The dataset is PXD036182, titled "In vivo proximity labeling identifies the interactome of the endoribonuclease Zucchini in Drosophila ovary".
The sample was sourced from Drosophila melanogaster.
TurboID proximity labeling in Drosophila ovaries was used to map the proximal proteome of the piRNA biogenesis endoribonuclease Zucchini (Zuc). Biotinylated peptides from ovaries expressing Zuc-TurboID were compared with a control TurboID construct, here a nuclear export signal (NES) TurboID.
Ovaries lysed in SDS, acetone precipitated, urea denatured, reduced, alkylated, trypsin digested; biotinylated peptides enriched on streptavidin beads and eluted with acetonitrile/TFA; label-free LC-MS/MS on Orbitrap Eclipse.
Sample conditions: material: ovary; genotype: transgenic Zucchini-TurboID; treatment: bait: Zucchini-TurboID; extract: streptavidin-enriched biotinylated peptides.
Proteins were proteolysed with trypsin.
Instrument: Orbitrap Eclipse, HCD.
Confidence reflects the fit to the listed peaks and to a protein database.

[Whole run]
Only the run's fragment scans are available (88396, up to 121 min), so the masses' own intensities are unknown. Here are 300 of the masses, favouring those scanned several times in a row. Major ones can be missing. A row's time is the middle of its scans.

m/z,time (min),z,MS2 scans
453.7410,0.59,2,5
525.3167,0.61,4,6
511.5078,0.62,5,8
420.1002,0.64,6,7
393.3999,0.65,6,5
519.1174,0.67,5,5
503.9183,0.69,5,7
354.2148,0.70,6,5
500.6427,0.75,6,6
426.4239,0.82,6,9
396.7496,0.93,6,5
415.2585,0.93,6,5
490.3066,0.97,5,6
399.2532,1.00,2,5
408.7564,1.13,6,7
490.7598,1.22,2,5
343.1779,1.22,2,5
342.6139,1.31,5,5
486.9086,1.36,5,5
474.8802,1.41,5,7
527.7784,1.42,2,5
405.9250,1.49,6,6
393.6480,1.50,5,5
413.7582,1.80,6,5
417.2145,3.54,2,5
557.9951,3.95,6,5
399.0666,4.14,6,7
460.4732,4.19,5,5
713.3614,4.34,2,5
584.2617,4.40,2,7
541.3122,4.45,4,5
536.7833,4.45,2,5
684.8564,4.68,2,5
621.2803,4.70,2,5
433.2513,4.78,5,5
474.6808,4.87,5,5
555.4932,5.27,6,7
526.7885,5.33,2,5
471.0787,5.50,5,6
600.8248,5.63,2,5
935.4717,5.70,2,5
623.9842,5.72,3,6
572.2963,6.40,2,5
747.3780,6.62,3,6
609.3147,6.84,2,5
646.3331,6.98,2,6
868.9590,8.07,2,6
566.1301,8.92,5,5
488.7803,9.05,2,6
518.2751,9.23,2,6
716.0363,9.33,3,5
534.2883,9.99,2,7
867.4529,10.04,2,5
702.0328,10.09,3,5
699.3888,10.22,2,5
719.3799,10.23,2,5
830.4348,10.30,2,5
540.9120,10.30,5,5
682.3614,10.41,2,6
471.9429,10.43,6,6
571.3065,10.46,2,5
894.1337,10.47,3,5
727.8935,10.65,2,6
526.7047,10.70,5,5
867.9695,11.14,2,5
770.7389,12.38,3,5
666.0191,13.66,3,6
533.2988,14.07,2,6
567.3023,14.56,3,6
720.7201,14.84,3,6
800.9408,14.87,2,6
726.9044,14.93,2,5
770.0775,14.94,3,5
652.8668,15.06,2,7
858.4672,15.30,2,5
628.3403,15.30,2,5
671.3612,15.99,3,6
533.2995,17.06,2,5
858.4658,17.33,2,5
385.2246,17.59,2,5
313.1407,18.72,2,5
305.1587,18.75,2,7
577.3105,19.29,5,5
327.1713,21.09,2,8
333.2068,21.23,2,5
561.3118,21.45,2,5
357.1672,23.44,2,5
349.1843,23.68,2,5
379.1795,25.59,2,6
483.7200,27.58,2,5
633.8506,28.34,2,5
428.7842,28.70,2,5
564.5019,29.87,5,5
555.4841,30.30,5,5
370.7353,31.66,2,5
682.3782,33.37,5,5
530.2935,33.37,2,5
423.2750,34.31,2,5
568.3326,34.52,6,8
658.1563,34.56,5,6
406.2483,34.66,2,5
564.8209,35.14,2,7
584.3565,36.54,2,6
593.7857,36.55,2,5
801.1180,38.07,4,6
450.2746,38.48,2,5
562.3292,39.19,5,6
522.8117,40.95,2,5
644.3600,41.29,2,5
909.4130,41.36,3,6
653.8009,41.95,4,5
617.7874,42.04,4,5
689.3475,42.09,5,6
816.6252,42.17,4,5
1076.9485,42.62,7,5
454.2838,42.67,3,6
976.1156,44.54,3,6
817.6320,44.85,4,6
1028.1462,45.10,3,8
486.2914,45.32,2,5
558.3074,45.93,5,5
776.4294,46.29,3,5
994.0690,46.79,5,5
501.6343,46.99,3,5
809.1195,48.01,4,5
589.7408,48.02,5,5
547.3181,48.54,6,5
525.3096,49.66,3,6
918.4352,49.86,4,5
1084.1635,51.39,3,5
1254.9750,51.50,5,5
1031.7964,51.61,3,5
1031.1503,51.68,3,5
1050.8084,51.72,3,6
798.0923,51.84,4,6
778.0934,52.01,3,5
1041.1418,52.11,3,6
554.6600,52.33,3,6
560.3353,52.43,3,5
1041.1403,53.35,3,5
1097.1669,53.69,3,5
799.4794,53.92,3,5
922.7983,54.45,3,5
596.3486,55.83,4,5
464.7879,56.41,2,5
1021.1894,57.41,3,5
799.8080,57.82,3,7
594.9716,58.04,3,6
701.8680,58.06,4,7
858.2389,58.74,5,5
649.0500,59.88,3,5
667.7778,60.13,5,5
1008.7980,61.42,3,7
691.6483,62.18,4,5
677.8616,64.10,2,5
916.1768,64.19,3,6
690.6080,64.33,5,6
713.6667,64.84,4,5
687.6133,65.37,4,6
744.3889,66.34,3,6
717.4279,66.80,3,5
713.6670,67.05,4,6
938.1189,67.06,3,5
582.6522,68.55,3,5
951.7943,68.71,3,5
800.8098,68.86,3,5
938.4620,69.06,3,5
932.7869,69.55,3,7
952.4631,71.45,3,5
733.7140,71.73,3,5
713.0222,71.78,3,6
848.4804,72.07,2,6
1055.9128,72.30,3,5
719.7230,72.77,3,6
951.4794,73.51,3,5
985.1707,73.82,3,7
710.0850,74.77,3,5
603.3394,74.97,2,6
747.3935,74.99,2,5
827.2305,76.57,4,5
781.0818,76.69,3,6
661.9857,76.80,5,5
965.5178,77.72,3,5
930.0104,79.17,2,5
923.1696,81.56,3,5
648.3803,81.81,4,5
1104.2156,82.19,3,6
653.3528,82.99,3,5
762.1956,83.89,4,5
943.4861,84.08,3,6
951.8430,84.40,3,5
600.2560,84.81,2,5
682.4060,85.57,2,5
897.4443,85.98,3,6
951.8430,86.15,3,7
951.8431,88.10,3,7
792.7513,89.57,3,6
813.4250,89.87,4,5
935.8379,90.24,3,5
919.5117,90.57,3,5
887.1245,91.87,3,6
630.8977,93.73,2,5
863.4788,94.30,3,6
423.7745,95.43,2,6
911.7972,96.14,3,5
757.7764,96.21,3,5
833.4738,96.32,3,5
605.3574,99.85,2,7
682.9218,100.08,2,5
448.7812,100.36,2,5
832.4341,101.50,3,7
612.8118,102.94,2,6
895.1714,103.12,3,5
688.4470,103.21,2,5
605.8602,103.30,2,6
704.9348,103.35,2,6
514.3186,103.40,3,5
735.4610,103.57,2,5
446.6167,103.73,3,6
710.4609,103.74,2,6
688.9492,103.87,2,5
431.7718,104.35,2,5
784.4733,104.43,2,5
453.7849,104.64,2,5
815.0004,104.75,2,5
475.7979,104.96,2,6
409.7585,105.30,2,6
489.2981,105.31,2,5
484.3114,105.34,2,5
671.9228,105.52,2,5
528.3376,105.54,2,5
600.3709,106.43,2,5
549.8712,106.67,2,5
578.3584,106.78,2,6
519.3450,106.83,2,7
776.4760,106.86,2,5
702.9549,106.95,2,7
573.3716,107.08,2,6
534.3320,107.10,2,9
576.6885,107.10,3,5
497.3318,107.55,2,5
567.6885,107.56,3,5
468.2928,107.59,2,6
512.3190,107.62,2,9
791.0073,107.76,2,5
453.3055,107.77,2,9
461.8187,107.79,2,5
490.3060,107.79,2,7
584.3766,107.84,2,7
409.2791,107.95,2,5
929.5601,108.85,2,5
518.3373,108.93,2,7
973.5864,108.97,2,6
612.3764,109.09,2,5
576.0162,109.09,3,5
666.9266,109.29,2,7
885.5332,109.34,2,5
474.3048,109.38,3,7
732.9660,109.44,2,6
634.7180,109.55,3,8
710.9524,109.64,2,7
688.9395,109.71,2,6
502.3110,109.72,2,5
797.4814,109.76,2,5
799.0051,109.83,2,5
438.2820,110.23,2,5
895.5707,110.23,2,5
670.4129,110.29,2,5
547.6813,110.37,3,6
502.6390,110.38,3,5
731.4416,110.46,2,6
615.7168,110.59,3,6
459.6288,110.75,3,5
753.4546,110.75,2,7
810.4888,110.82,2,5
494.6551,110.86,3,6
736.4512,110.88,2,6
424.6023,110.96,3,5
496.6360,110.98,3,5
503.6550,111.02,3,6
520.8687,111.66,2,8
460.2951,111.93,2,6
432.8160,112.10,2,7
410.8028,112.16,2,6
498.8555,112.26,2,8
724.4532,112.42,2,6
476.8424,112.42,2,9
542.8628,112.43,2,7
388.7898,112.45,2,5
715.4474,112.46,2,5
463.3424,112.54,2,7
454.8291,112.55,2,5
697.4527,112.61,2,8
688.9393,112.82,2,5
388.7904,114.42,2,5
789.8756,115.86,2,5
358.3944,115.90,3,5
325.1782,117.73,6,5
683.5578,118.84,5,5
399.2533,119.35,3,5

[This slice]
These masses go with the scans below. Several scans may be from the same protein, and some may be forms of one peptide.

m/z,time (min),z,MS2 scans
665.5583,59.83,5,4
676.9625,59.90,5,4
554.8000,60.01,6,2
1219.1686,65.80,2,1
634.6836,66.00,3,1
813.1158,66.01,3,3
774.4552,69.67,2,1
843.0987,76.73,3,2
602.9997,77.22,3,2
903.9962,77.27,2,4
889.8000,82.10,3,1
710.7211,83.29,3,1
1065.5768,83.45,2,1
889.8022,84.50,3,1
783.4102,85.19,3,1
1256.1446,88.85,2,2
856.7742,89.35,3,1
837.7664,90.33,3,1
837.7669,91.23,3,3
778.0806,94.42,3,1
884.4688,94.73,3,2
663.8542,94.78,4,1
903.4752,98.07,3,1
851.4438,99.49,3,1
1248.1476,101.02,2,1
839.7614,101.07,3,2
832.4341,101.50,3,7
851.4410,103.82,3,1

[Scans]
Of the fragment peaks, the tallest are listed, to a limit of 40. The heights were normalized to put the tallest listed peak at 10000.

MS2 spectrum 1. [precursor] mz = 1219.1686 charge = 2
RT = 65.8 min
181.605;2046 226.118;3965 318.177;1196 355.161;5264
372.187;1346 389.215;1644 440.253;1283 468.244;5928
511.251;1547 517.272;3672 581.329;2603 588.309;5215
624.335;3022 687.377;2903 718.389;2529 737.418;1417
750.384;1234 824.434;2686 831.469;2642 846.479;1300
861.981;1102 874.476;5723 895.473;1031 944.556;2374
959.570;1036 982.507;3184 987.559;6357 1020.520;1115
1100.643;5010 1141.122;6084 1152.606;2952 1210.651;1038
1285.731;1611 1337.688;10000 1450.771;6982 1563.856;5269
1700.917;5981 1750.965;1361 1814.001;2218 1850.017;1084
Annotated peaks:
  318.177 y3 +GNK
  389.215 y4 +A
  517.272 y6 +GA
  588.309 y7 +A
  687.377 y8 +V
  824.434 y9 +H
  895.473 y10 +A
  982.507 y11 +S
  1152.606 y13 +GI
  1337.688 y15 +GQ
  1450.771 y16 +I
  1563.856 y17 +L
  1700.917 y18 +H
  1814.001 y19 +I
  1141.122 y23++
  511.251 b5
  624.335 b6 +I
  737.418 b7 +I
  874.476 b8 +H
  987.559 b9 +L
  1100.643 b10 +I
  1285.731 b12 +GQ
  1750.965 b17
  1850.017 b18 +V
  372.187 y4-NH3
  846.479 a8
  959.570 a9
  1210.651 parent-NH3++
  226.118 internal PQ
  355.161 internal PQE
  468.244 internal PQEI
  581.329 internal PQEII
  718.389 internal PQEIIH
Peptide call: GVPQEIIHLIGQGISAHVAGAAGNK
Estimated confidence: very strong

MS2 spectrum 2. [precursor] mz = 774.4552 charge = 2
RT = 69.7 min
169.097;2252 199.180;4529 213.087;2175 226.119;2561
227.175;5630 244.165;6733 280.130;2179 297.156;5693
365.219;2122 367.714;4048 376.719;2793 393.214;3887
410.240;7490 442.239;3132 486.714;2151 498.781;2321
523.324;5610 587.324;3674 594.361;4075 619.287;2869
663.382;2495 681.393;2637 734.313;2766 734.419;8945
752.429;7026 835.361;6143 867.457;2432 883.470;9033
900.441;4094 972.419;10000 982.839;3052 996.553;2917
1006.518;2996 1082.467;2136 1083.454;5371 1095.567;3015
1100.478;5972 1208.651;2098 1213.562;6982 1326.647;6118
Annotated peaks:
  867.457 y8
  1095.567 y10 +DL
  1208.651 y11 +I
  227.175 b2 +LI
  199.180 a2
Peptide call: LIIIDLGSTLTNFK
Estimated confidence: moderate

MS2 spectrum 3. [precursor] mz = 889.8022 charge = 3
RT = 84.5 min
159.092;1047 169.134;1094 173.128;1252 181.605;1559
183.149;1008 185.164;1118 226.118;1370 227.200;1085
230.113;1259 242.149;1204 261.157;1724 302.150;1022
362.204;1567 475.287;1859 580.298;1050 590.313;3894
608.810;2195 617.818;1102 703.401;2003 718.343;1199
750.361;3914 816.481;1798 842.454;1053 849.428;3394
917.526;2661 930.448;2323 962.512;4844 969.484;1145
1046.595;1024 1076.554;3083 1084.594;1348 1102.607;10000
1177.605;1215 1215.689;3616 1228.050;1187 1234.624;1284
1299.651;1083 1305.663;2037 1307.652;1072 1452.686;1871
Annotated peaks:
  261.157 y2 +NK
  362.204 y3 +T
  181.605 y3++
  475.287 y4 +L
  590.313 y5 +D
  703.401 y6 +I
  816.481 y7 +L
  917.526 y8 +T
  1102.607 y10 +GQ
  1215.689 y11 +I
  750.361 b6
  849.428 b7 +V
  962.512 b8 +L
  1076.554 b9 +N
  1177.605 b10 +T
  1234.624 b11 +G
  617.818 b11++
  1305.663 b12 +A
  1452.686 b13 +M[+15.9949]
  1084.594 y10-H2O
  580.298 b10-H2O++
  608.810 b11-H2O++
  718.343 b13-NH3++
  230.113 internal QT
Peptide call: RYAMLDVLNTGAM[+15.9949]IGQTLIDLTNK
Estimated confidence: very strong

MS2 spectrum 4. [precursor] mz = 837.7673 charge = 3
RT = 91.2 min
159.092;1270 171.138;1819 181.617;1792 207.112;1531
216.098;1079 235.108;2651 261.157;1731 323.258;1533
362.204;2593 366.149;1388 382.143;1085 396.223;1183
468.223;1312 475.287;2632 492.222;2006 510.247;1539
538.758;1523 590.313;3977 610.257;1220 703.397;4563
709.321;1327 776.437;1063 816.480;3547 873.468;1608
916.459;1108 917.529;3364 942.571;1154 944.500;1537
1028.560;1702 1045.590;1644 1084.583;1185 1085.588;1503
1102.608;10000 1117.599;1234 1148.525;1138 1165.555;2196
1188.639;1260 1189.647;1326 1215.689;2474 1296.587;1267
Relative to scan 3, the neutral mass is about 156.10 Da lighter. Recurring here: that scan's y3, y4, y5, y6, y7, y8, y10 and y11. Moved by the same mass: scan 3's b13 to 1296.587 (b12 here).
Annotated peaks:
  261.157 y2 +NK
  362.204 y3 +T
  475.287 y4 +L
  590.313 y5 +D
  703.397 y6 +I
  816.480 y7 +L
  917.529 y8 +T
  1045.590 y9 +Q
  1102.608 y10 +G
  1215.689 y11 +I
  235.108 b2 +YA
  382.143 b3 +M[+15.9949]
  610.257 b5 +LD
  709.321 b6 +V
  1165.555 b11
  1296.587 b12 +M
  1028.560 y9-NH3
  1085.588 y10-NH3
  1148.525 b11-NH3
  207.112 a2
  216.098 internal NT
Peptide call: YAM[+15.9949]LDVLNTGAMIGQTLIDLTNK
Estimated confidence: very strong

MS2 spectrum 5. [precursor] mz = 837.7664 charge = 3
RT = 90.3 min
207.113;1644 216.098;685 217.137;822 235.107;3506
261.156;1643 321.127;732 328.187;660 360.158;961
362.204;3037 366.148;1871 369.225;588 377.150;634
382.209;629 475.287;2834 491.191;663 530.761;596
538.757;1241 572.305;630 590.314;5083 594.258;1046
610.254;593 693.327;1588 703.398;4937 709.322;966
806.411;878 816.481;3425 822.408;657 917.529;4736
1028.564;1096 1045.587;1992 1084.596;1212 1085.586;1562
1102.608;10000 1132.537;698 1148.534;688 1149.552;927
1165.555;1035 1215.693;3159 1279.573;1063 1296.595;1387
Same precursor as scan 4. A modification may sit on another residue here, which would move the fragments between the two sites. The peaks in common include scan 4's y4, y5, y6, y7, y8, y9, y10 and y11.
Annotated peaks:
  261.156 y2 +NK
  362.204 y3 +T
  475.287 y4 +L
  590.314 y5 +D
  703.398 y6 +I
  816.481 y7 +L
  917.529 y8 +T
  1045.587 y9 +Q
  1102.608 y10 +G
  1215.693 y11 +I
  235.107 b2 +YA
  366.148 b3 +M
  594.258 b5 +LD
  693.327 b6 +V
  806.411 b7 +L
  1149.552 b11
  1296.595 b12 +M[+15.9949]
  572.305 y5-H2O
  1028.564 y9-NH3
  1084.596 y10-H2O
  1085.586 y10-NH3
  1132.537 b11-NH3
  1279.573 b12-NH3
  207.113 a2
  216.098 internal NT
  328.187 internal LDV
  360.158 internal MLD
  377.150 internal TGAM[+15.9949]
Peptide call: YAMLDVLNTGAM[+15.9949]IGQTLIDLTNK
Estimated confidence: strong

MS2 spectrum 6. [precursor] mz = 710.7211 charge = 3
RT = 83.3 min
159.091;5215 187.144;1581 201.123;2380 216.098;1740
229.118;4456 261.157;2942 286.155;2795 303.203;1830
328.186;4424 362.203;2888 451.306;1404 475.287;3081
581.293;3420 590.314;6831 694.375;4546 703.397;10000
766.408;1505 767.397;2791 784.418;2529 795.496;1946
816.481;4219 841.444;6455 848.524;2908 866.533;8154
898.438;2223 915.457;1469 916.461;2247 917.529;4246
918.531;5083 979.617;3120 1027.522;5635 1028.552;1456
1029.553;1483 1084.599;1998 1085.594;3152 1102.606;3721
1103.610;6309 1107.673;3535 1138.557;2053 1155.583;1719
Against scan 5, the neutral mass is about 381.14 Da lighter. The peaks in common include scan 5's y2, y3, y4, y5, y6, y7, y8 and y10. Shifted by that mass: that scan's b12 to 915.457 (b9 here).
Annotated peaks:
  261.157 y2 +NK
  362.203 y3 +T
  475.287 y4 +L
  590.314 y5 +D
  703.397 y6 +I
  816.481 y7 +L
  917.529 y8 +T
  1102.606 y10 +GQ
  229.118 b2 +LD
  328.186 b3 +V
  784.418 b8
  915.457 b9 +M
  1028.552 b10 +I
  1084.599 y10-H2O
  766.408 b8-H2O
  767.397 b8-NH3
  898.438 b9-NH3
  201.123 a2
  216.098 internal NT
  1029.553 b10 13C
Peptide call: LDVLNTGAMIGQTLIDLTNK
Estimated confidence: very strong

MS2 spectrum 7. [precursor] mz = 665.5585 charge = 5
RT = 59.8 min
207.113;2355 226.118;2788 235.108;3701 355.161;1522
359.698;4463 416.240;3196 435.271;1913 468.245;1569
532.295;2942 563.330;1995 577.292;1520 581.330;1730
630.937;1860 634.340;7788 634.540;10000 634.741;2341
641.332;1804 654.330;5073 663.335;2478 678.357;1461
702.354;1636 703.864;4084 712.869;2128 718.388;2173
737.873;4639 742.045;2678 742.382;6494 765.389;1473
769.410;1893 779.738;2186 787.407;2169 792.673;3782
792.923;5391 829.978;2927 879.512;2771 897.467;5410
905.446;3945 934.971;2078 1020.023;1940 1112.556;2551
Annotated peaks:
  641.332 y6
  742.382 y7 +T
  905.446 y8 +Y
  702.354 y14++
  737.873 y15++ +A
  787.407 y16++ +V
  934.971 y19++ +SAH
  1020.023 y21++ +GI
  1112.556 y23++ +GQ
  742.045 y23+++
  779.738 y24+++ +I
  634.340 y31^5
  355.161 internal PQE
  468.245 internal PQEI
  581.330 internal PQEII
  718.388 internal PQEIIH
  634.540 y31^5 13C
  634.741 y31^5 13C2
Peptide call: GVPQEIIHLIGQGISAHVAGAAGNKYTAQTGHK
Estimated confidence: strong

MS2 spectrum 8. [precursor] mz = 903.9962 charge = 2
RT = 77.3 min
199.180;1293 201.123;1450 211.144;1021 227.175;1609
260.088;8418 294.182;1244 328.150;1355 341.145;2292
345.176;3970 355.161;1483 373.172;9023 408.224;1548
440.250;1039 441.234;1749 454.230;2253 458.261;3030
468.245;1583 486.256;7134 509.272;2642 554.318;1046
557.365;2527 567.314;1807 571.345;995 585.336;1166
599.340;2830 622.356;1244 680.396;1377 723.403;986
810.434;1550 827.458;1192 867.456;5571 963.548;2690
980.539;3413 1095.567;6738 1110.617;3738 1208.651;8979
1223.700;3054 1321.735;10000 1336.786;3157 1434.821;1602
Annotated peaks:
  294.182 y2 +FK
  408.224 y3 +N
  509.272 y4 +T
  622.356 y5 +L
  723.403 y6 +T
  810.434 y7 +S
  867.456 y8 +G
  980.539 y9 +L
  1095.567 y10 +D
  1208.651 y11 +I
  1321.735 y12 +I
  1434.821 y13 +I
  260.088 b3 +SGD
  373.172 b4 +L
  486.256 b5 +I
  599.340 b6 +I
  827.458 b8 +ID
  355.161 b4-H2O
  468.245 b5-H2O
  345.176 a4
  458.261 a5
  571.345 a6
  199.180 internal LI-CO
  227.175 internal LI
Peptide call: SGDLIIIDLGSTLTNFK
Estimated confidence: very strong

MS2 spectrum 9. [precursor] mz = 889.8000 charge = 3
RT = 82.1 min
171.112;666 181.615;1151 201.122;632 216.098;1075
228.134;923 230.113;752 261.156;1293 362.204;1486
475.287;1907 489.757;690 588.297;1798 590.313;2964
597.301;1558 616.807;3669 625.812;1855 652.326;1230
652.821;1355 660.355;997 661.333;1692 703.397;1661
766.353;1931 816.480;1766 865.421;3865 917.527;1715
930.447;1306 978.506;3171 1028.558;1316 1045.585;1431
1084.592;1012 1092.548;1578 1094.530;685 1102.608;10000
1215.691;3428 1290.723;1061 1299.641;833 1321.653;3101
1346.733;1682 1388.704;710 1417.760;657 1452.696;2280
The same precursor as scan 3, but 2 min earlier. A modification may sit on another residue here, which would move the fragments between the two sites. Shared peaks include that scan's y3, y4, y5, y6, y7, y8, y10 and y11.
Annotated peaks:
  261.156 y2 +NK
  362.204 y3 +T
  475.287 y4 +L
  590.313 y5 +D
  703.397 y6 +I
  816.480 y7 +L
  917.527 y8 +T
  1045.585 y9 +Q
  1102.608 y10 +G
  1215.691 y11 +I
  1346.733 y12 +M
  1417.760 y13 +A
  766.353 b6
  865.421 b7 +V
  978.506 b8 +L
  489.757 b8++
  1092.548 b9 +N
  597.301 b10++ +T
  625.812 b11++ +G
  1321.653 b12 +A
  661.333 b12++
  1452.696 b13 +M
  1028.558 y9-NH3
  1084.592 y10-H2O
  588.297 b10-H2O++
  616.807 b11-H2O++
  652.326 b12-H2O++
  652.821 b12-NH3++
  1388.704 b13-CH4SO
  171.112 internal IG
  216.098 internal NT
  228.134 internal LN
  230.113 internal QT
Peptide call: RYAM[+15.9949]LDVLNTGAMIGQTLIDLTNK
Estimated confidence: very strong

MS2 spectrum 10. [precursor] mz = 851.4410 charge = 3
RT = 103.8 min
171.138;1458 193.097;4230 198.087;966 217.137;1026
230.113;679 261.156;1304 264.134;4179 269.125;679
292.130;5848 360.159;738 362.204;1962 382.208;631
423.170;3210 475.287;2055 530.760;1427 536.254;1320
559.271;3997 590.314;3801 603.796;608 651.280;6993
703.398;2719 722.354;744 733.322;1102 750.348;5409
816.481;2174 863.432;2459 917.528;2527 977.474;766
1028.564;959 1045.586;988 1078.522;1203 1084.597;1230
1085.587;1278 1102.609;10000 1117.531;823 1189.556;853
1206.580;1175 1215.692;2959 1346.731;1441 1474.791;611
Compared with scan 4, the neutral mass is about 41.02 Da heavier. Shared peaks include scan 4's y4, y5, y6, y7, y8, y9, y10 and y11. Shifted by that mass: scan 4's b3 to 423.170, b5 to 651.280, b6 to 750.348, b11 to 1206.580.
Annotated peaks:
  261.156 y2 +NK
  362.204 y3 +T
  475.287 y4 +L
  590.314 y5 +D
  703.398 y6 +I
  816.481 y7 +L
  917.528 y8 +T
  1045.586 y9 +Q
  1102.609 y10 +G
  1215.692 y11 +I
  1346.731 y12 +M
  1474.791 y14 +GA
  292.130 b2 +[+57.0215]-YA
  423.170 b3 +M
  536.254 b4 +L
  651.280 b5 +D
  750.348 b6 +V
  863.432 b7 +L
  977.474 b8 +N
  1078.522 b9 +T
  1206.580 b11 +GA
  1028.564 y9-NH3
  1084.597 y10-H2O
  1085.587 y10-NH3
  1117.531 b10-H2O
  1189.556 b11-NH3
  193.097 a1
  264.134 a2
  722.354 a6
  230.113 internal QT
  360.159 internal MLD
Peptide call: [+57.0215]-YAMLDVLNTGAMIGQTLIDLTNK
Estimated confidence: moderate

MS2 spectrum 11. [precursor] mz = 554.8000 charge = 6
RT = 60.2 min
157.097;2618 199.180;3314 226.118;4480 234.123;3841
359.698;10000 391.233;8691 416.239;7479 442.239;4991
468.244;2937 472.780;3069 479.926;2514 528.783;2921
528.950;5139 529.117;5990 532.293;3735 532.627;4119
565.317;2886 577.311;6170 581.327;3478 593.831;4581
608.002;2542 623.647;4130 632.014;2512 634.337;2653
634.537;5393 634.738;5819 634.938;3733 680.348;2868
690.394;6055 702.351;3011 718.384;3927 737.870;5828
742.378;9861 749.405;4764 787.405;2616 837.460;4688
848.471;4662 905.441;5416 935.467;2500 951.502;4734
The same neutral mass as scan 7, at another charge and at about the same time. The peaks in common include that scan's y7, y8, y14++, y15++ and y16++.
Annotated peaks:
  442.239 y4
  742.378 y7 +TAQ
  905.441 y8 +Y
  702.351 y14++
  737.870 y15++ +A
  787.405 y16++ +V
  623.647 y19+++ +SAH
  680.348 y21+++ +GI
  528.783 y31^6
  157.097 b2 +GV
  468.244 internal PQEI
  581.327 internal PQEII
  718.384 internal PQEIIH
  528.950 y31^6 13C
  529.117 y31^6 13C2
Peptide call: GVPQEIIHLIGQGISAHVAGAAGNKYTAQTGHK
Estimated confidence: strong

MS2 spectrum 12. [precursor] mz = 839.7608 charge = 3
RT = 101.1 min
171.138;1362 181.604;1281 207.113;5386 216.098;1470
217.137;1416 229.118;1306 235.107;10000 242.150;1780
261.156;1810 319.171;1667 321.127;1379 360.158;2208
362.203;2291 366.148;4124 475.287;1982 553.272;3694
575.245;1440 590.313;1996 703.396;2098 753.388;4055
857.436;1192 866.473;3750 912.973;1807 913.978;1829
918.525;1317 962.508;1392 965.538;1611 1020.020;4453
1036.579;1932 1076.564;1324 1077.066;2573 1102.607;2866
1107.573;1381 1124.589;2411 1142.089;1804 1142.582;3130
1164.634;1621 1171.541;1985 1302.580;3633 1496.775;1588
Annotated peaks: none made
Peptide call: unassigned

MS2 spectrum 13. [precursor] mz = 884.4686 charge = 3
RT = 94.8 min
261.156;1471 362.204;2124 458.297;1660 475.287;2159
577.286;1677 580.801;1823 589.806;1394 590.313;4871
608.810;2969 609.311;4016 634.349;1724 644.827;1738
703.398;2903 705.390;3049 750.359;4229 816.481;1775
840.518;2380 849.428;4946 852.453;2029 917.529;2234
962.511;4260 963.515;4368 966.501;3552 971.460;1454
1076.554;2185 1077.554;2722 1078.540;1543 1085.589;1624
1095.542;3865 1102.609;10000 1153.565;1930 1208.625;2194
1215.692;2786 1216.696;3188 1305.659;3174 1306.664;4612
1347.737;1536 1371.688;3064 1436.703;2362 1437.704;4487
Against scan 9, the neutral mass is about 15.99 Da lighter. Shared peaks include scan 9's y3, y4, y5, y6, y7, y8, y10 and y11. Shifted by that mass: scan 9's b6 to 750.359, b7 to 849.428, b8 to 962.511, b9 to 1076.554, b12 to 1305.659.
Annotated peaks:
  261.156 y2 +NK
  362.204 y3 +T
  475.287 y4 +L
  590.313 y5 +D
  703.398 y6 +I
  816.481 y7 +L
  917.529 y8 +T
  1102.609 y10 +GQ
  1215.692 y11 +I
  750.359 b6
  849.428 b7 +V
  962.511 b8 +L
  1076.554 b9 +N
  1305.659 b12 +TGA
  1436.703 b13 +M
  1085.589 y10-NH3
  608.810 b11-H2O++
  609.311 b11-H2O++ 13C
  963.515 b8 13C
  1077.554 b9 13C
  1216.696 y11 13C
  1306.664 b12 13C
Peptide call: RYAMLDVLNTGAMIGQTLIDLTNK
Estimated confidence: very strong

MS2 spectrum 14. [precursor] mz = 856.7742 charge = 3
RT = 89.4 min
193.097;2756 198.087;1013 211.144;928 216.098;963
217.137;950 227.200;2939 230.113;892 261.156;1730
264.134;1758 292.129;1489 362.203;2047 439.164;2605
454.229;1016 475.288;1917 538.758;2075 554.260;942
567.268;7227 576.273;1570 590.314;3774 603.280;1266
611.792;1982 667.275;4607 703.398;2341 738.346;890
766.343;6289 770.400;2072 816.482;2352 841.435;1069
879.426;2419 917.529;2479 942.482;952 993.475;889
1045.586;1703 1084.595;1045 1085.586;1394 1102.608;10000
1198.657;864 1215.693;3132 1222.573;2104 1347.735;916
Compared with scan 4, the neutral mass is about 57.02 Da heavier. Recurring here: that scan's y4, y5, y6, y7, y8, y9, y10 and y11. Shifted by that mass: scan 4's b2 to 292.129, b3 to 439.164, b5 to 667.275, b6 to 766.343, b11 to 1222.573.
Annotated peaks:
  261.156 y2 +NK
  362.203 y3 +T
  475.288 y4 +L
  590.314 y5 +D
  703.398 y6 +I
  816.482 y7 +L
  917.529 y8 +T
  1045.586 y9 +Q
  1102.608 y10 +G
  1215.693 y11 +I
  292.129 b2 +[+57.0215]-YA
  439.164 b3 +M[+15.9949]
  667.275 b5 +LD
  766.343 b6 +V
  879.426 b7 +L
  993.475 b8 +N
  1222.573 b11 +TGA
  1084.595 y10-H2O
  1085.586 y10-NH3
  1198.657 y11-NH3
  603.280 b5-CH4SO
  193.097 a1
  264.134 a2
  738.346 a6
  198.087 internal NT-H2O
  216.098 internal NT
  230.113 internal QT
Peptide call: [+57.0215]-YAM[+15.9949]LDVLNTGAMIGQTLIDLTNK
Estimated confidence: moderate

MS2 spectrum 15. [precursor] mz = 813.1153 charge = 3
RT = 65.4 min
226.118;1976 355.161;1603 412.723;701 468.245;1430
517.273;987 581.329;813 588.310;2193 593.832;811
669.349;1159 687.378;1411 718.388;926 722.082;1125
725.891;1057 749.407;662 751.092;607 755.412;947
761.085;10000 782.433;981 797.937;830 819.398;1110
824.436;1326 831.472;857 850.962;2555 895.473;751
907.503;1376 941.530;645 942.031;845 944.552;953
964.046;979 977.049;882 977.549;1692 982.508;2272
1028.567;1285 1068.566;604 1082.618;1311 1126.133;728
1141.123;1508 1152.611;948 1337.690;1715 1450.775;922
Same neutral mass as scan 1, at another charge and at about the same time. Shared peaks include scan 1's y8, y9, y10, y11, y13, y15, y16 and y23++.
Annotated peaks:
  517.273 y6
  588.310 y7 +A
  687.378 y8 +V
  824.436 y9 +H
  412.723 y9++
  895.473 y10 +A
  982.508 y11 +S
  1152.611 y13 +GI
  1337.690 y15 +GQ
  669.349 y15++
  1450.775 y16 +I
  725.891 y16++
  782.433 y17++ +L
  850.962 y18++ +H
  907.503 y19++ +I
  964.046 y20++ +I
  1028.567 y21++ +E
  1141.123 y23++ +PQ
  761.085 y23+++
  226.118 internal PQ
  355.161 internal PQE
  468.245 internal PQEI
  581.329 internal PQEII
  718.388 internal PQEIIH
Peptide call: GVPQEIIHLIGQGISAHVAGAAGNK
Estimated confidence: very strong

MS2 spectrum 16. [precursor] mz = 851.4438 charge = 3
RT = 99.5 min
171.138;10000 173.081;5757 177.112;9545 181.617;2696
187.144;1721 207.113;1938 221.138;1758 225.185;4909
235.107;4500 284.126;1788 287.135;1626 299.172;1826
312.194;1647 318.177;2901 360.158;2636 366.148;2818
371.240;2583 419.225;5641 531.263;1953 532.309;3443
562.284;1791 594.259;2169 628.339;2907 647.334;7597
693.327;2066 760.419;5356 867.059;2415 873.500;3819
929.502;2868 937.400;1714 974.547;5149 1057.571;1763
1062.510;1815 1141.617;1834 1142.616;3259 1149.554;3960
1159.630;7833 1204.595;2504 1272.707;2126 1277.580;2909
Annotated peaks: none made
Peptide call: no confident match

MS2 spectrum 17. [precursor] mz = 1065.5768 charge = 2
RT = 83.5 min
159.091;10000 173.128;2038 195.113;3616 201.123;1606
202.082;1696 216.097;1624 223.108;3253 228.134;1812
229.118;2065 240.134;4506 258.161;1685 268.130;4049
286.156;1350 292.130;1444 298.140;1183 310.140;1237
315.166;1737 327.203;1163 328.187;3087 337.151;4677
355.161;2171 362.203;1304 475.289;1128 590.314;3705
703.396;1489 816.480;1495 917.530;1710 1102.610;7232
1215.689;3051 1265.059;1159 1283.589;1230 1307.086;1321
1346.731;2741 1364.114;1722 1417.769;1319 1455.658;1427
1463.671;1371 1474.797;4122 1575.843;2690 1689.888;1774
The same neutral mass as scan 6, in a different charge state and at about the same time. Recurring here: scan 6's b3, y3, y4, y5, y6, y7, y8 and y10.
Annotated peaks:
  362.203 y3 +TNK
  475.289 y4 +L
  590.314 y5 +D
  703.396 y6 +I
  816.480 y7 +L
  917.530 y8 +T
  1102.610 y10 +GQ
  1215.689 y11 +I
  1346.731 y12 +M
  1417.769 y13 +A
  1474.797 y14 +G
  1575.843 y15 +T
  1689.888 y16 +N
  229.118 b2 +LD
  328.187 b3 +V
  201.123 a2
  216.097 internal NT
  228.134 internal LN
  327.203 internal VLN
Peptide call: LDVLNTGAMIGQTLIDLTNK
Estimated confidence: very strong

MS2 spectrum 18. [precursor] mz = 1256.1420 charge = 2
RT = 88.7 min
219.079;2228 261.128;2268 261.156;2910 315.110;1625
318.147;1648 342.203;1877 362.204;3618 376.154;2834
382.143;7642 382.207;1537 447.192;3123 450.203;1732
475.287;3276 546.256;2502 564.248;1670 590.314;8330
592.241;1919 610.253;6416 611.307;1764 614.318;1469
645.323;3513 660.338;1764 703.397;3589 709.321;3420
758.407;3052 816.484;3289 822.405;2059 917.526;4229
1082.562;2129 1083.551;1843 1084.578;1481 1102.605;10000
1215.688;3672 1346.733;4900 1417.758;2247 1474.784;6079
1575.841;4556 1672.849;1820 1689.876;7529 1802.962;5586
Same neutral mass as scan 5, in a different charge state, but 2 min earlier. A modification may sit on another residue here, which would move the fragments between the two sites. Recurring here: that scan's y3, y4, y5, y6, y7, y8, y10 and y11.
Annotated peaks:
  261.156 y2 +NK
  362.204 y3 +T
  475.287 y4 +L
  590.314 y5 +D
  703.397 y6 +I
  816.484 y7 +L
  917.526 y8 +T
  1102.605 y10 +GQ
  1215.688 y11 +I
  1346.733 y12 +M
  1417.758 y13 +A
  1474.784 y14 +G
  1575.841 y15 +T
  1689.876 y16 +N
  1802.962 y17 +L
  382.143 b3 +YAM[+15.9949]
  610.253 b5 +LD
  709.321 b6 +V
  822.405 b7 +L
  1672.849 y16-NH3
  318.147 b3-CH4SO
  546.256 b5-CH4SO
  592.241 b5-H2O
  645.323 b6-CH4SO
  758.407 b7-CH4SO
  219.079 internal AM[+15.9949]
  261.128 internal M[+15.9949]L
  342.203 internal LID
  376.154 internal M[+15.9949]LD
  447.192 internal AM[+15.9949]LD
Peptide call: YAM[+15.9949]LDVLNTGAMIGQTLIDLTNK
Estimated confidence: very strong

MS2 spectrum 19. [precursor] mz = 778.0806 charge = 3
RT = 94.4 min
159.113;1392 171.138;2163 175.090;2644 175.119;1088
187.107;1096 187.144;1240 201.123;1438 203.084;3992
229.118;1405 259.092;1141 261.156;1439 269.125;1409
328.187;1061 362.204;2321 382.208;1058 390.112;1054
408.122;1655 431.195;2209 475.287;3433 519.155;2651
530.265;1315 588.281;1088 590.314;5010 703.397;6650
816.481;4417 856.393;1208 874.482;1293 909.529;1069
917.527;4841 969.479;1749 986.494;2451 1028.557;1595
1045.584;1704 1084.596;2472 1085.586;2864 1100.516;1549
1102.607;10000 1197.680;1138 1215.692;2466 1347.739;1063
Relative to scan 6, the neutral mass is about 202.08 Da heavier. Recurring here: that scan's y2, y3, y4, y5, y6, y7, y8 and y10. Shifted by that mass: that scan's b2 to 431.195 (b4 here), b3 to 530.265 (b5 here), b8 to 986.494 (b10 here).
Annotated peaks:
  261.156 y2 +NK
  362.204 y3 +T
  475.287 y4 +L
  590.314 y5 +D
  703.397 y6 +I
  816.481 y7 +L
  917.527 y8 +T
  1045.584 y9 +Q
  1102.607 y10 +G
  1215.692 y11 +I
  203.084 b2 +AM
  431.195 b4 +LD
  530.265 b5 +V
  986.494 b10
  1028.557 y9-NH3
  1084.596 y10-H2O
  1085.586 y10-NH3
  1197.680 y11-H2O
  1100.516 b11-NH3
  175.090 a2
  201.123 internal LD-CO
  229.118 internal LD
  328.187 internal LDV
Peptide call: AMLDVLNTGAMIGQTLIDLTNK
Estimated confidence: very strong

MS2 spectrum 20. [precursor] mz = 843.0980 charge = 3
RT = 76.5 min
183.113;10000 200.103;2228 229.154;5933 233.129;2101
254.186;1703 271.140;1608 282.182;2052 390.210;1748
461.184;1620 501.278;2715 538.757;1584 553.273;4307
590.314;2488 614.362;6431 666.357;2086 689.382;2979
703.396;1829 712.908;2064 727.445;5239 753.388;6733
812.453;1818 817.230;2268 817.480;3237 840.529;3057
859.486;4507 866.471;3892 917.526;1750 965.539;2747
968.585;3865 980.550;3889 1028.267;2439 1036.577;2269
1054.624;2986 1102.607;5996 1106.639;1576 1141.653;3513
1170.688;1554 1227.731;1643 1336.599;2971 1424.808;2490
Against scan 4, the neutral mass is about 15.99 Da heavier. The peaks in common include that scan's y5, y6, y8 and y10.
Annotated peaks:
  590.314 y5
  703.396 y6 +I
  917.526 y8 +TL
  1102.607 y10 +GQ
Peptide call: YAM[+15.9949]LDVLNTGAM[+15.9949]IGQTLIDLTNK
Estimated confidence: weak

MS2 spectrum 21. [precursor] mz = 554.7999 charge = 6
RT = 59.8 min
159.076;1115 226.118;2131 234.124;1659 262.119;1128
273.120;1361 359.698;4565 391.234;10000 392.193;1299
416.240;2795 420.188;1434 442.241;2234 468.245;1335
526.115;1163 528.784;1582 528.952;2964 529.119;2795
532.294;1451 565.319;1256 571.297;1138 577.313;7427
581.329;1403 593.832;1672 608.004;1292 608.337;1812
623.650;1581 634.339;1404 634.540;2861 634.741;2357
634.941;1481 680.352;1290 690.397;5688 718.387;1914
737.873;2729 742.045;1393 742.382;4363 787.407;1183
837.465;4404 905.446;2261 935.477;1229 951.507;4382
Same neutral mass as scan 7, in a different charge state and at about the same time. Recurring here: that scan's y7, y8, y15++, y16++ and y23+++.
Annotated peaks:
  442.241 y4
  742.382 y7 +TAQ
  905.446 y8 +Y
  737.873 y15++
  787.407 y16++ +V
  623.650 y19+++ +SAH
  680.352 y21+++ +GI
  742.045 y23+++ +GQ
  528.784 y31^6
  528.952 y31^6 13C
  529.119 y31^6 13C2
Peptide call: GVPQEIIHLIGQGISAHVAGAAGNKYTAQTGHK
Estimated confidence: strong

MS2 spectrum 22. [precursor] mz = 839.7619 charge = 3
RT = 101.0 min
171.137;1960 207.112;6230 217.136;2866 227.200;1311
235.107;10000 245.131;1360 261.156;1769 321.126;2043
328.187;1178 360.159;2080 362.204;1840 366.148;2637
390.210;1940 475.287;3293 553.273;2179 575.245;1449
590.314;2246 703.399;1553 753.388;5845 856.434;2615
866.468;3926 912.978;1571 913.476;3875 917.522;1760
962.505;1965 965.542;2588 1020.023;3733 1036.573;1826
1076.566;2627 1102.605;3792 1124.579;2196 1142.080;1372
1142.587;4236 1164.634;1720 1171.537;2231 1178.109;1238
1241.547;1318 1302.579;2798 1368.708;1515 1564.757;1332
Annotated peaks: none made
Peptide call: unidentified

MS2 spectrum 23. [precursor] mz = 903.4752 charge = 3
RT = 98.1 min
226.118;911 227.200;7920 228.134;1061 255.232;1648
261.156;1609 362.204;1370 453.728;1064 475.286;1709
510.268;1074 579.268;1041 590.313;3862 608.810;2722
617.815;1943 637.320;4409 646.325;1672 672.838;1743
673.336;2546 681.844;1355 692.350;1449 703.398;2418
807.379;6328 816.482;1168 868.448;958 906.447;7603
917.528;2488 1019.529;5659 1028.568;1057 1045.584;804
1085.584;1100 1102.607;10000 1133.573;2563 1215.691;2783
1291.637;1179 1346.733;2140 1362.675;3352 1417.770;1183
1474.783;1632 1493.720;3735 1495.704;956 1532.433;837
Annotated peaks:
  261.156 y2 +NK
  362.204 y3 +T
  475.286 y4 +L
  590.313 y5 +D
  703.398 y6 +I
  816.482 y7 +L
  917.528 y8 +T
  1045.584 y9 +Q
  1102.607 y10 +G
  1215.691 y11 +I
  1346.733 y12 +M
  1417.770 y13 +A
  1474.783 y14 +G
  579.268 b4
  692.350 b5 +L
  807.379 b6 +D
  906.447 b7 +V
  453.728 b7++
  1019.529 b8 +L
  510.268 b8++
  1133.573 b9 +N
  617.815 b10++ +T
  1291.637 b11 +G
  646.325 b11++
  1362.675 b12 +A
  681.844 b12++
  1493.720 b13 +M
  1028.568 y9-NH3
  1085.584 y10-NH3
  608.810 b10-H2O++
  637.320 b11-H2O++
  672.838 b12-H2O++
  673.336 b12-NH3++
  228.134 internal LN
Peptide call: [+57.0215]-RYAMLDVLNTGAMIGQTLIDLTNK
Estimated confidence: weak
Could also be: RYAM[+57.0215]LDVLNTGAMIGQTLIDLTNK (very weak)
The fragments leave the site open.

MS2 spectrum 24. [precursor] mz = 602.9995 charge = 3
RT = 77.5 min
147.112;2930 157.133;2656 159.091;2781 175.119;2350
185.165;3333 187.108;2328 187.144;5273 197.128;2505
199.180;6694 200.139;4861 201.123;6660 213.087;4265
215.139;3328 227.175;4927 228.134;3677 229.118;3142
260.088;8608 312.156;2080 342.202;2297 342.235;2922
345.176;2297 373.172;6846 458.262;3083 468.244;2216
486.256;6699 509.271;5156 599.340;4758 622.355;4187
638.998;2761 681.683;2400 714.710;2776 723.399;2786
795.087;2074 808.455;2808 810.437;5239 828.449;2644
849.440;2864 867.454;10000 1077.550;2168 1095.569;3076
The same neutral mass as scan 8, at another charge and at about the same time. Recurring here: that scan's b5, b6, y4, y5, y6, y7, y8 and y10.
Annotated peaks:
  147.112 y1 +K
  509.271 y4 +TNF
  622.355 y5 +L
  723.399 y6 +T
  810.437 y7 +S
  867.454 y8 +G
  1095.569 y10 +DL
  260.088 b3 +SGD
  373.172 b4 +L
  486.256 b5 +I
  599.340 b6 +I
  849.440 y8-H2O
  1077.550 y10-H2O
  468.244 b5-H2O
  345.176 a4
  458.262 a5
  187.144 internal TL-CO
  197.128 internal TL-H2O
  199.180 internal LI-CO
  201.123 internal DL-CO
  215.139 internal TL
  227.175 internal LI
  229.118 internal DL
  342.202 internal DLI
Peptide call: SGDLIIIDLGSTLTNFK
Estimated confidence: very strong

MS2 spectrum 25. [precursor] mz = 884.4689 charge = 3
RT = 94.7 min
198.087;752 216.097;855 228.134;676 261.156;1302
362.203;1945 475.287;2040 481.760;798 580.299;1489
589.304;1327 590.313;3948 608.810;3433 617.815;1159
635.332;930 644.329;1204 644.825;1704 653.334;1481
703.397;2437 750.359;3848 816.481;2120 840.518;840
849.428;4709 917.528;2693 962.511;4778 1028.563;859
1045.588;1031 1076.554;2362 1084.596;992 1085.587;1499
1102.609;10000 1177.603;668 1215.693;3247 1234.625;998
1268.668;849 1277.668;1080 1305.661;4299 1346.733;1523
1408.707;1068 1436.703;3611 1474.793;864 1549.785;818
The same precursor as scan 13 and at about the same time. The peaks in common include scan 13's y3, y4, y5, y6, y7, y8, y10 and y11.
Annotated peaks:
  261.156 y2 +NK
  362.203 y3 +T
  475.287 y4 +L
  590.313 y5 +D
  703.397 y6 +I
  816.481 y7 +L
  917.528 y8 +T
  1045.588 y9 +Q
  1102.609 y10 +G
  1215.693 y11 +I
  1346.733 y12 +M
  1474.793 y14 +GA
  635.332 b5
  750.359 b6 +D
  849.428 b7 +V
  962.511 b8 +L
  481.760 b8++
  1076.554 b9 +N
  1177.603 b10 +T
  589.304 b10++
  1234.625 b11 +G
  617.815 b11++
  1305.661 b12 +A
  653.334 b12++
  1436.703 b13 +M
  1549.785 b14 +I
  1028.563 y9-NH3
  1084.596 y10-H2O
  1085.587 y10-NH3
  580.299 b10-H2O++
  608.810 b11-H2O++
  644.329 b12-H2O++
  644.825 b12-NH3++
  1277.668 a12
  1408.707 a13
  198.087 internal NT-H2O
  216.097 internal NT
  228.134 internal LN
Peptide call: RYAMLDVLNTGAMIGQTLIDLTNK
Estimated confidence: very strong

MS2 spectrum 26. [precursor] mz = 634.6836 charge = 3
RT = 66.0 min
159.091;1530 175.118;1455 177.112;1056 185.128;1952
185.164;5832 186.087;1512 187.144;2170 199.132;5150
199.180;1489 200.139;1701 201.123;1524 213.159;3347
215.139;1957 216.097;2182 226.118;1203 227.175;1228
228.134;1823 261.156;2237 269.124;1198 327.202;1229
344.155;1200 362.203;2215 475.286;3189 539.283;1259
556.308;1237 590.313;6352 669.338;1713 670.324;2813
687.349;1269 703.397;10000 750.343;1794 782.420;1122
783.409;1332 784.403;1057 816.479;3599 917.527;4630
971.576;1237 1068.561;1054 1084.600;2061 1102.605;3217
Compared with scan 17, the neutral mass is about 228.11 Da lighter. Shared peaks include that scan's y3, y4, y5, y6, y7, y8 and y10.
Annotated peaks:
  261.156 y2 +NK
  362.203 y3 +T
  475.286 y4 +L
  590.313 y5 +D
  703.397 y6 +I
  816.479 y7 +L
  917.527 y8 +T
  1102.605 y10 +GQ
  213.159 b2 +VL
  327.202 b3 +N
  556.308 b6 +TGA
  687.349 b7 +M
  1084.600 y10-H2O
  539.283 b6-NH3
  669.338 b7-H2O
  670.324 b7-NH3
  782.420 b8-H2O
  783.409 b8-NH3
  185.164 a2
  186.087 internal GQ
  187.144 internal TL-CO
  199.180 internal LI-CO
  200.139 internal LN-CO
  215.139 internal TL
  216.097 internal NT
  227.175 internal LI
  228.134 internal LN
  344.155 internal NTGA
Peptide call: VLNTGAMIGQTLIDLTNK
Estimated confidence: very strong

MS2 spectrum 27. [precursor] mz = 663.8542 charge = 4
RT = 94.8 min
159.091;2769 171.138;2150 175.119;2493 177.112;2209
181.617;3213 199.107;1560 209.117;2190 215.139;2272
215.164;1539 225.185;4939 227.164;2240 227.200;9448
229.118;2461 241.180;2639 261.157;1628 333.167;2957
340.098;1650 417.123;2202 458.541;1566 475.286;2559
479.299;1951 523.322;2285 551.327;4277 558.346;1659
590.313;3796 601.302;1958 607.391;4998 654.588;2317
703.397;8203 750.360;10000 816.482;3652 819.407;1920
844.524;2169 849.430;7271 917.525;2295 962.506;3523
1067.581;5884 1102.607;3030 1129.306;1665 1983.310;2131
Annotated peaks:
  261.157 y2 +NK
  475.286 y4 +LT
  590.313 y5 +D
  703.397 y6 +I
  816.482 y7 +L
  917.525 y8 +T
  1102.607 y10 +GQ
  750.360 b6
  849.430 b7 +V
  962.506 b8 +L
Peptide call: RYAMLDVLNTGAMIGQTLIDLTNK with an M+1 precursor
Estimated confidence: strong

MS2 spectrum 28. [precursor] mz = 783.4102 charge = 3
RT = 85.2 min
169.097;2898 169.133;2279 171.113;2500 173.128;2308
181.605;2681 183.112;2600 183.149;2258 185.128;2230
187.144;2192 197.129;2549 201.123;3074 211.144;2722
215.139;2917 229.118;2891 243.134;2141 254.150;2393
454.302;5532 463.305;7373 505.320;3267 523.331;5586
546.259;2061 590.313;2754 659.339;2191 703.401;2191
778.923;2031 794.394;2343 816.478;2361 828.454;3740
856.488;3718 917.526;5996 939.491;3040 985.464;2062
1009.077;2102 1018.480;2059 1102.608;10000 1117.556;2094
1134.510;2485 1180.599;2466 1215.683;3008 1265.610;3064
Compared with scan 19, this peptide measures about 15.99 Da heavier. Recurring here: scan 19's y5, y6, y7, y8, y10 and y11. Shifted by that mass: that scan's b5 to 546.259.
Annotated peaks:
  181.605 y3++ +TNK
  590.313 y5 +DL
  703.401 y6 +I
  816.478 y7 +L
  917.526 y8 +T
  1102.608 y10 +GQ
  1215.683 y11 +I
  546.259 b5
  659.339 b6 +L
  985.464 b10-NH3
Peptide call: AM[+15.9949]LDVLNTGAMIGQTLIDLTNK
Estimated confidence: strong

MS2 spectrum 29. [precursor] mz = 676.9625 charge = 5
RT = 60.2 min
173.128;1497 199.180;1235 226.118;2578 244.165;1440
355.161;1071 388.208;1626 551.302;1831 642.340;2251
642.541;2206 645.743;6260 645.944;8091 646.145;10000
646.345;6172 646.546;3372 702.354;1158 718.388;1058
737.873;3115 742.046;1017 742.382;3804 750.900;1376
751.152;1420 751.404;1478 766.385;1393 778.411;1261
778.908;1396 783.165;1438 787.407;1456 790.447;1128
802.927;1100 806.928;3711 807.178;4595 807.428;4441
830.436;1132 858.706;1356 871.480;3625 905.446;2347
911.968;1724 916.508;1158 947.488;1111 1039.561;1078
Annotated peaks:
  742.382 y7
  905.446 y8 +Y
  702.354 y14++
  737.873 y15++ +A
  787.407 y16++ +V
  742.046 y23+++
  645.743 y31^5
  645.944 y31^5 13C
  646.145 y31^5 13C2
  646.345 y31^5 13C3
Peptide call: GVPQEIIH[+57.0215]LIGQGISAHVAGAAGNKYTAQTGHK
Estimated confidence: very weak
Could also be: GVPQEIIHLIGQGISAH[+57.0215]VAGAAGNKYTAQTGHK (very weak); [+57.0215]-GVPQEIIHLIGQGISAHVAGAAGNKYTAQTGHK (very weak)
The fragments leave the site open.

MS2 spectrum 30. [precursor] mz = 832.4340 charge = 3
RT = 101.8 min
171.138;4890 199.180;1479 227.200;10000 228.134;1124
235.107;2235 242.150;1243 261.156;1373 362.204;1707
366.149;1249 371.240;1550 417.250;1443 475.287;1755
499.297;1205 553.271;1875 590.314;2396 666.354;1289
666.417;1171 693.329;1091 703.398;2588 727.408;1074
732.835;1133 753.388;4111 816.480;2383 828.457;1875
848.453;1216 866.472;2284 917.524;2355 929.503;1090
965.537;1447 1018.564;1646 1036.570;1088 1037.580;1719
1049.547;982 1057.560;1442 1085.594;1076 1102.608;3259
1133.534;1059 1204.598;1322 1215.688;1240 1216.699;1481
Against scan 18, the neutral mass is about 15.99 Da lighter. Shared peaks include that scan's y3, y4, y5, y6, y7, y8, y10 and y11. Moved by the same mass: that scan's b3 to 366.149, b6 to 693.329.
Annotated peaks:
  261.156 y2 +NK
  362.204 y3 +T
  475.287 y4 +L
  590.314 y5 +D
  703.398 y6 +I
  816.480 y7 +L
  917.524 y8 +T
  1102.608 y10 +GQ
  1215.688 y11 +I
  235.107 b2 +YA
  366.149 b3 +M
  693.329 b6 +LDV
  1085.594 y10-NH3
  1216.699 y11 13C
Peptide call: YAMLDVLNTGAMIGQTLIDLTNK
Estimated confidence: very strong

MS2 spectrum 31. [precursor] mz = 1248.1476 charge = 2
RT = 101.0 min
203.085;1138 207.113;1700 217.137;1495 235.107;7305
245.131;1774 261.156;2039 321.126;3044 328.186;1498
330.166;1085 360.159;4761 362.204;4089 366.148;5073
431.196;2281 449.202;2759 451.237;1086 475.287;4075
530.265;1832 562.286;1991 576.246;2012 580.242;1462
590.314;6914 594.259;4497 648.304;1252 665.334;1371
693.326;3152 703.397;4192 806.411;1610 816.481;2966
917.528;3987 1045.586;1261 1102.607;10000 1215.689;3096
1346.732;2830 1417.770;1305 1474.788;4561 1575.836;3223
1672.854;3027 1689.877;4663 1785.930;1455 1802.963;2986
The same neutral mass as scan 30, at another charge. Recurring here: scan 30's y3, y4, y5, y6, y7, y8, y10 and y11.
Annotated peaks:
  261.156 y2 +NK
  362.204 y3 +T
  475.287 y4 +L
  590.314 y5 +D
  703.397 y6 +I
  816.481 y7 +L
  917.528 y8 +T
  1045.586 y9 +Q
  1102.607 y10 +G
  1215.689 y11 +I
  1346.732 y12 +M
  1417.770 y13 +A
  1474.788 y14 +G
  1575.836 y15 +T
  1689.877 y16 +N
  1802.963 y17 +L
  235.107 b2 +YA
  366.148 b3 +M
  594.259 b5 +LD
  693.326 b6 +V
  806.411 b7 +L
  1672.854 y16-NH3
  1785.930 y17-NH3
  576.246 b5-H2O
  207.113 a2
  665.334 a6
  203.085 internal AM
  217.137 internal ML-CO
  245.131 internal ML
  328.186 internal LDV
  330.166 internal DLT
  360.159 internal MLD
  431.196 internal AMLD
Peptide call: YAMLDVLNTGAMIGQTLIDLTNK
Estimated confidence: very strong

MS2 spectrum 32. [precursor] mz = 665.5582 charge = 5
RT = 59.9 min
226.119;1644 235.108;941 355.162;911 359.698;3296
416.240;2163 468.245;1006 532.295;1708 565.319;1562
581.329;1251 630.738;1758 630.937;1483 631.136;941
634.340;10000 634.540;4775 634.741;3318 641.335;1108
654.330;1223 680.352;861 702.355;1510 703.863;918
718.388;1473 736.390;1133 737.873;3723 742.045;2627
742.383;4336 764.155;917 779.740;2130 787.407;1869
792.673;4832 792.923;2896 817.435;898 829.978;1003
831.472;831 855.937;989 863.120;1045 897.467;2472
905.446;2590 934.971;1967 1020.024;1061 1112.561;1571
Same neutral mass as scan 21, in a different charge state and at about the same time. Shared peaks include scan 21's y7, y8, y15++, y16++, y21+++ and y23+++.
Annotated peaks:
  641.335 y6
  742.383 y7 +T
  905.446 y8 +Y
  702.355 y14++
  737.873 y15++ +A
  787.407 y16++ +V
  855.937 y17++ +H
  934.971 y19++ +SA
  1020.024 y21++ +GI
  680.352 y21+++
  1112.561 y23++ +GQ
  742.045 y23+++
  779.740 y24+++ +I
  817.435 y25+++ +L
  863.120 y26+++ +H
  634.340 y31^5
  355.162 internal PQE
  468.245 internal PQEI
  581.329 internal PQEII
  718.388 internal PQEIIH
  634.540 y31^5 13C
  634.741 y31^5 13C2
Peptide call: GVPQEIIHLIGQGISAHVAGAAGNKYTAQTGHK
Estimated confidence: strong

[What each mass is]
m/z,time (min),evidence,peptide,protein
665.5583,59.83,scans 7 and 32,GVPQEIIHLIGQGISAHVAGAAGNKYTAQTGHK,Yp3
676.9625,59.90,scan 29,GVPQEIIH[+57.0215]LIGQGISAHVAGAAGNKYTAQTGHK (only a guess),"Yp3, if the peptide is right"
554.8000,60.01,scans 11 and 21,GVPQEIIHLIGQGISAHVAGAAGNKYTAQTGHK,Yp3
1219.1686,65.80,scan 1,GVPQEIIHLIGQGISAHVAGAAGNK,Yp3
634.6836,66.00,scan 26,VLNTGAMIGQTLIDLTNK,Yp3
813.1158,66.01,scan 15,GVPQEIIHLIGQGISAHVAGAAGNK,Yp3
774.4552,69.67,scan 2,LIIIDLGSTLTNFK (uncertain),"Yp3, if the peptide is right"
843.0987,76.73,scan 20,YAM[+15.9949]LDVLNTGAM[+15.9949]IGQTLIDLTNK (uncertain),"Yp3, if the peptide is right"
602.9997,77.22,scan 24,SGDLIIIDLGSTLTNFK,Yp3
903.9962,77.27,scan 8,SGDLIIIDLGSTLTNFK,Yp3
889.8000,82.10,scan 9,RYAM[+15.9949]LDVLNTGAMIGQTLIDLTNK,Yp3
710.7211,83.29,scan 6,LDVLNTGAMIGQTLIDLTNK,Yp3
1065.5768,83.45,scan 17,LDVLNTGAMIGQTLIDLTNK,Yp3
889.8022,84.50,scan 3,RYAMLDVLNTGAM[+15.9949]IGQTLIDLTNK,Yp3
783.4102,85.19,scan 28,AM[+15.9949]LDVLNTGAMIGQTLIDLTNK,Yp3
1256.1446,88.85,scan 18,YAM[+15.9949]LDVLNTGAMIGQTLIDLTNK,Yp3
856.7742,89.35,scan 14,[+57.0215]-YAM[+15.9949]LDVLNTGAMIGQTLIDLTNK (uncertain),"Yp3, if the peptide is right"
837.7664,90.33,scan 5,YAMLDVLNTGAM[+15.9949]IGQTLIDLTNK,Yp3
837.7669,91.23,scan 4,YAM[+15.9949]LDVLNTGAMIGQTLIDLTNK,Yp3
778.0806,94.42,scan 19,AMLDVLNTGAMIGQTLIDLTNK,Yp3
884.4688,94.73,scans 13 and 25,RYAMLDVLNTGAMIGQTLIDLTNK,Yp3
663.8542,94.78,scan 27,RYAMLDVLNTGAMIGQTLIDLTNK with an M+1 precursor,Yp3
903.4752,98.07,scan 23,[+57.0215]-RYAMLDVLNTGAMIGQTLIDLTNK (only a guess),"Yp3, if the peptide is right"
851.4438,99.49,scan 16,not assigned,-
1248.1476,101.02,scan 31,YAMLDVLNTGAMIGQTLIDLTNK,Yp3
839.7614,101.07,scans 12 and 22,not assigned,-
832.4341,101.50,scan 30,YAMLDVLNTGAMIGQTLIDLTNK,Yp3
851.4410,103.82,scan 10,[+57.0215]-YAMLDVLNTGAMIGQTLIDLTNK (uncertain),"Yp3, if the peptide is right"

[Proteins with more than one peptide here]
- Scans 1, 3, 4, 5, 6, 7, 8, 9, 11, 13, 15, 17, 18, 19, 21, 24, 25, 26, 27, 28, 30, 31 and 32: 8 peptides of Vitellogenin-3 (Yp3, P06607). These scans cover residues 192-265 of its 420 residues. Scans 2, 10, 14, 20, 23 and 29 may belong here too.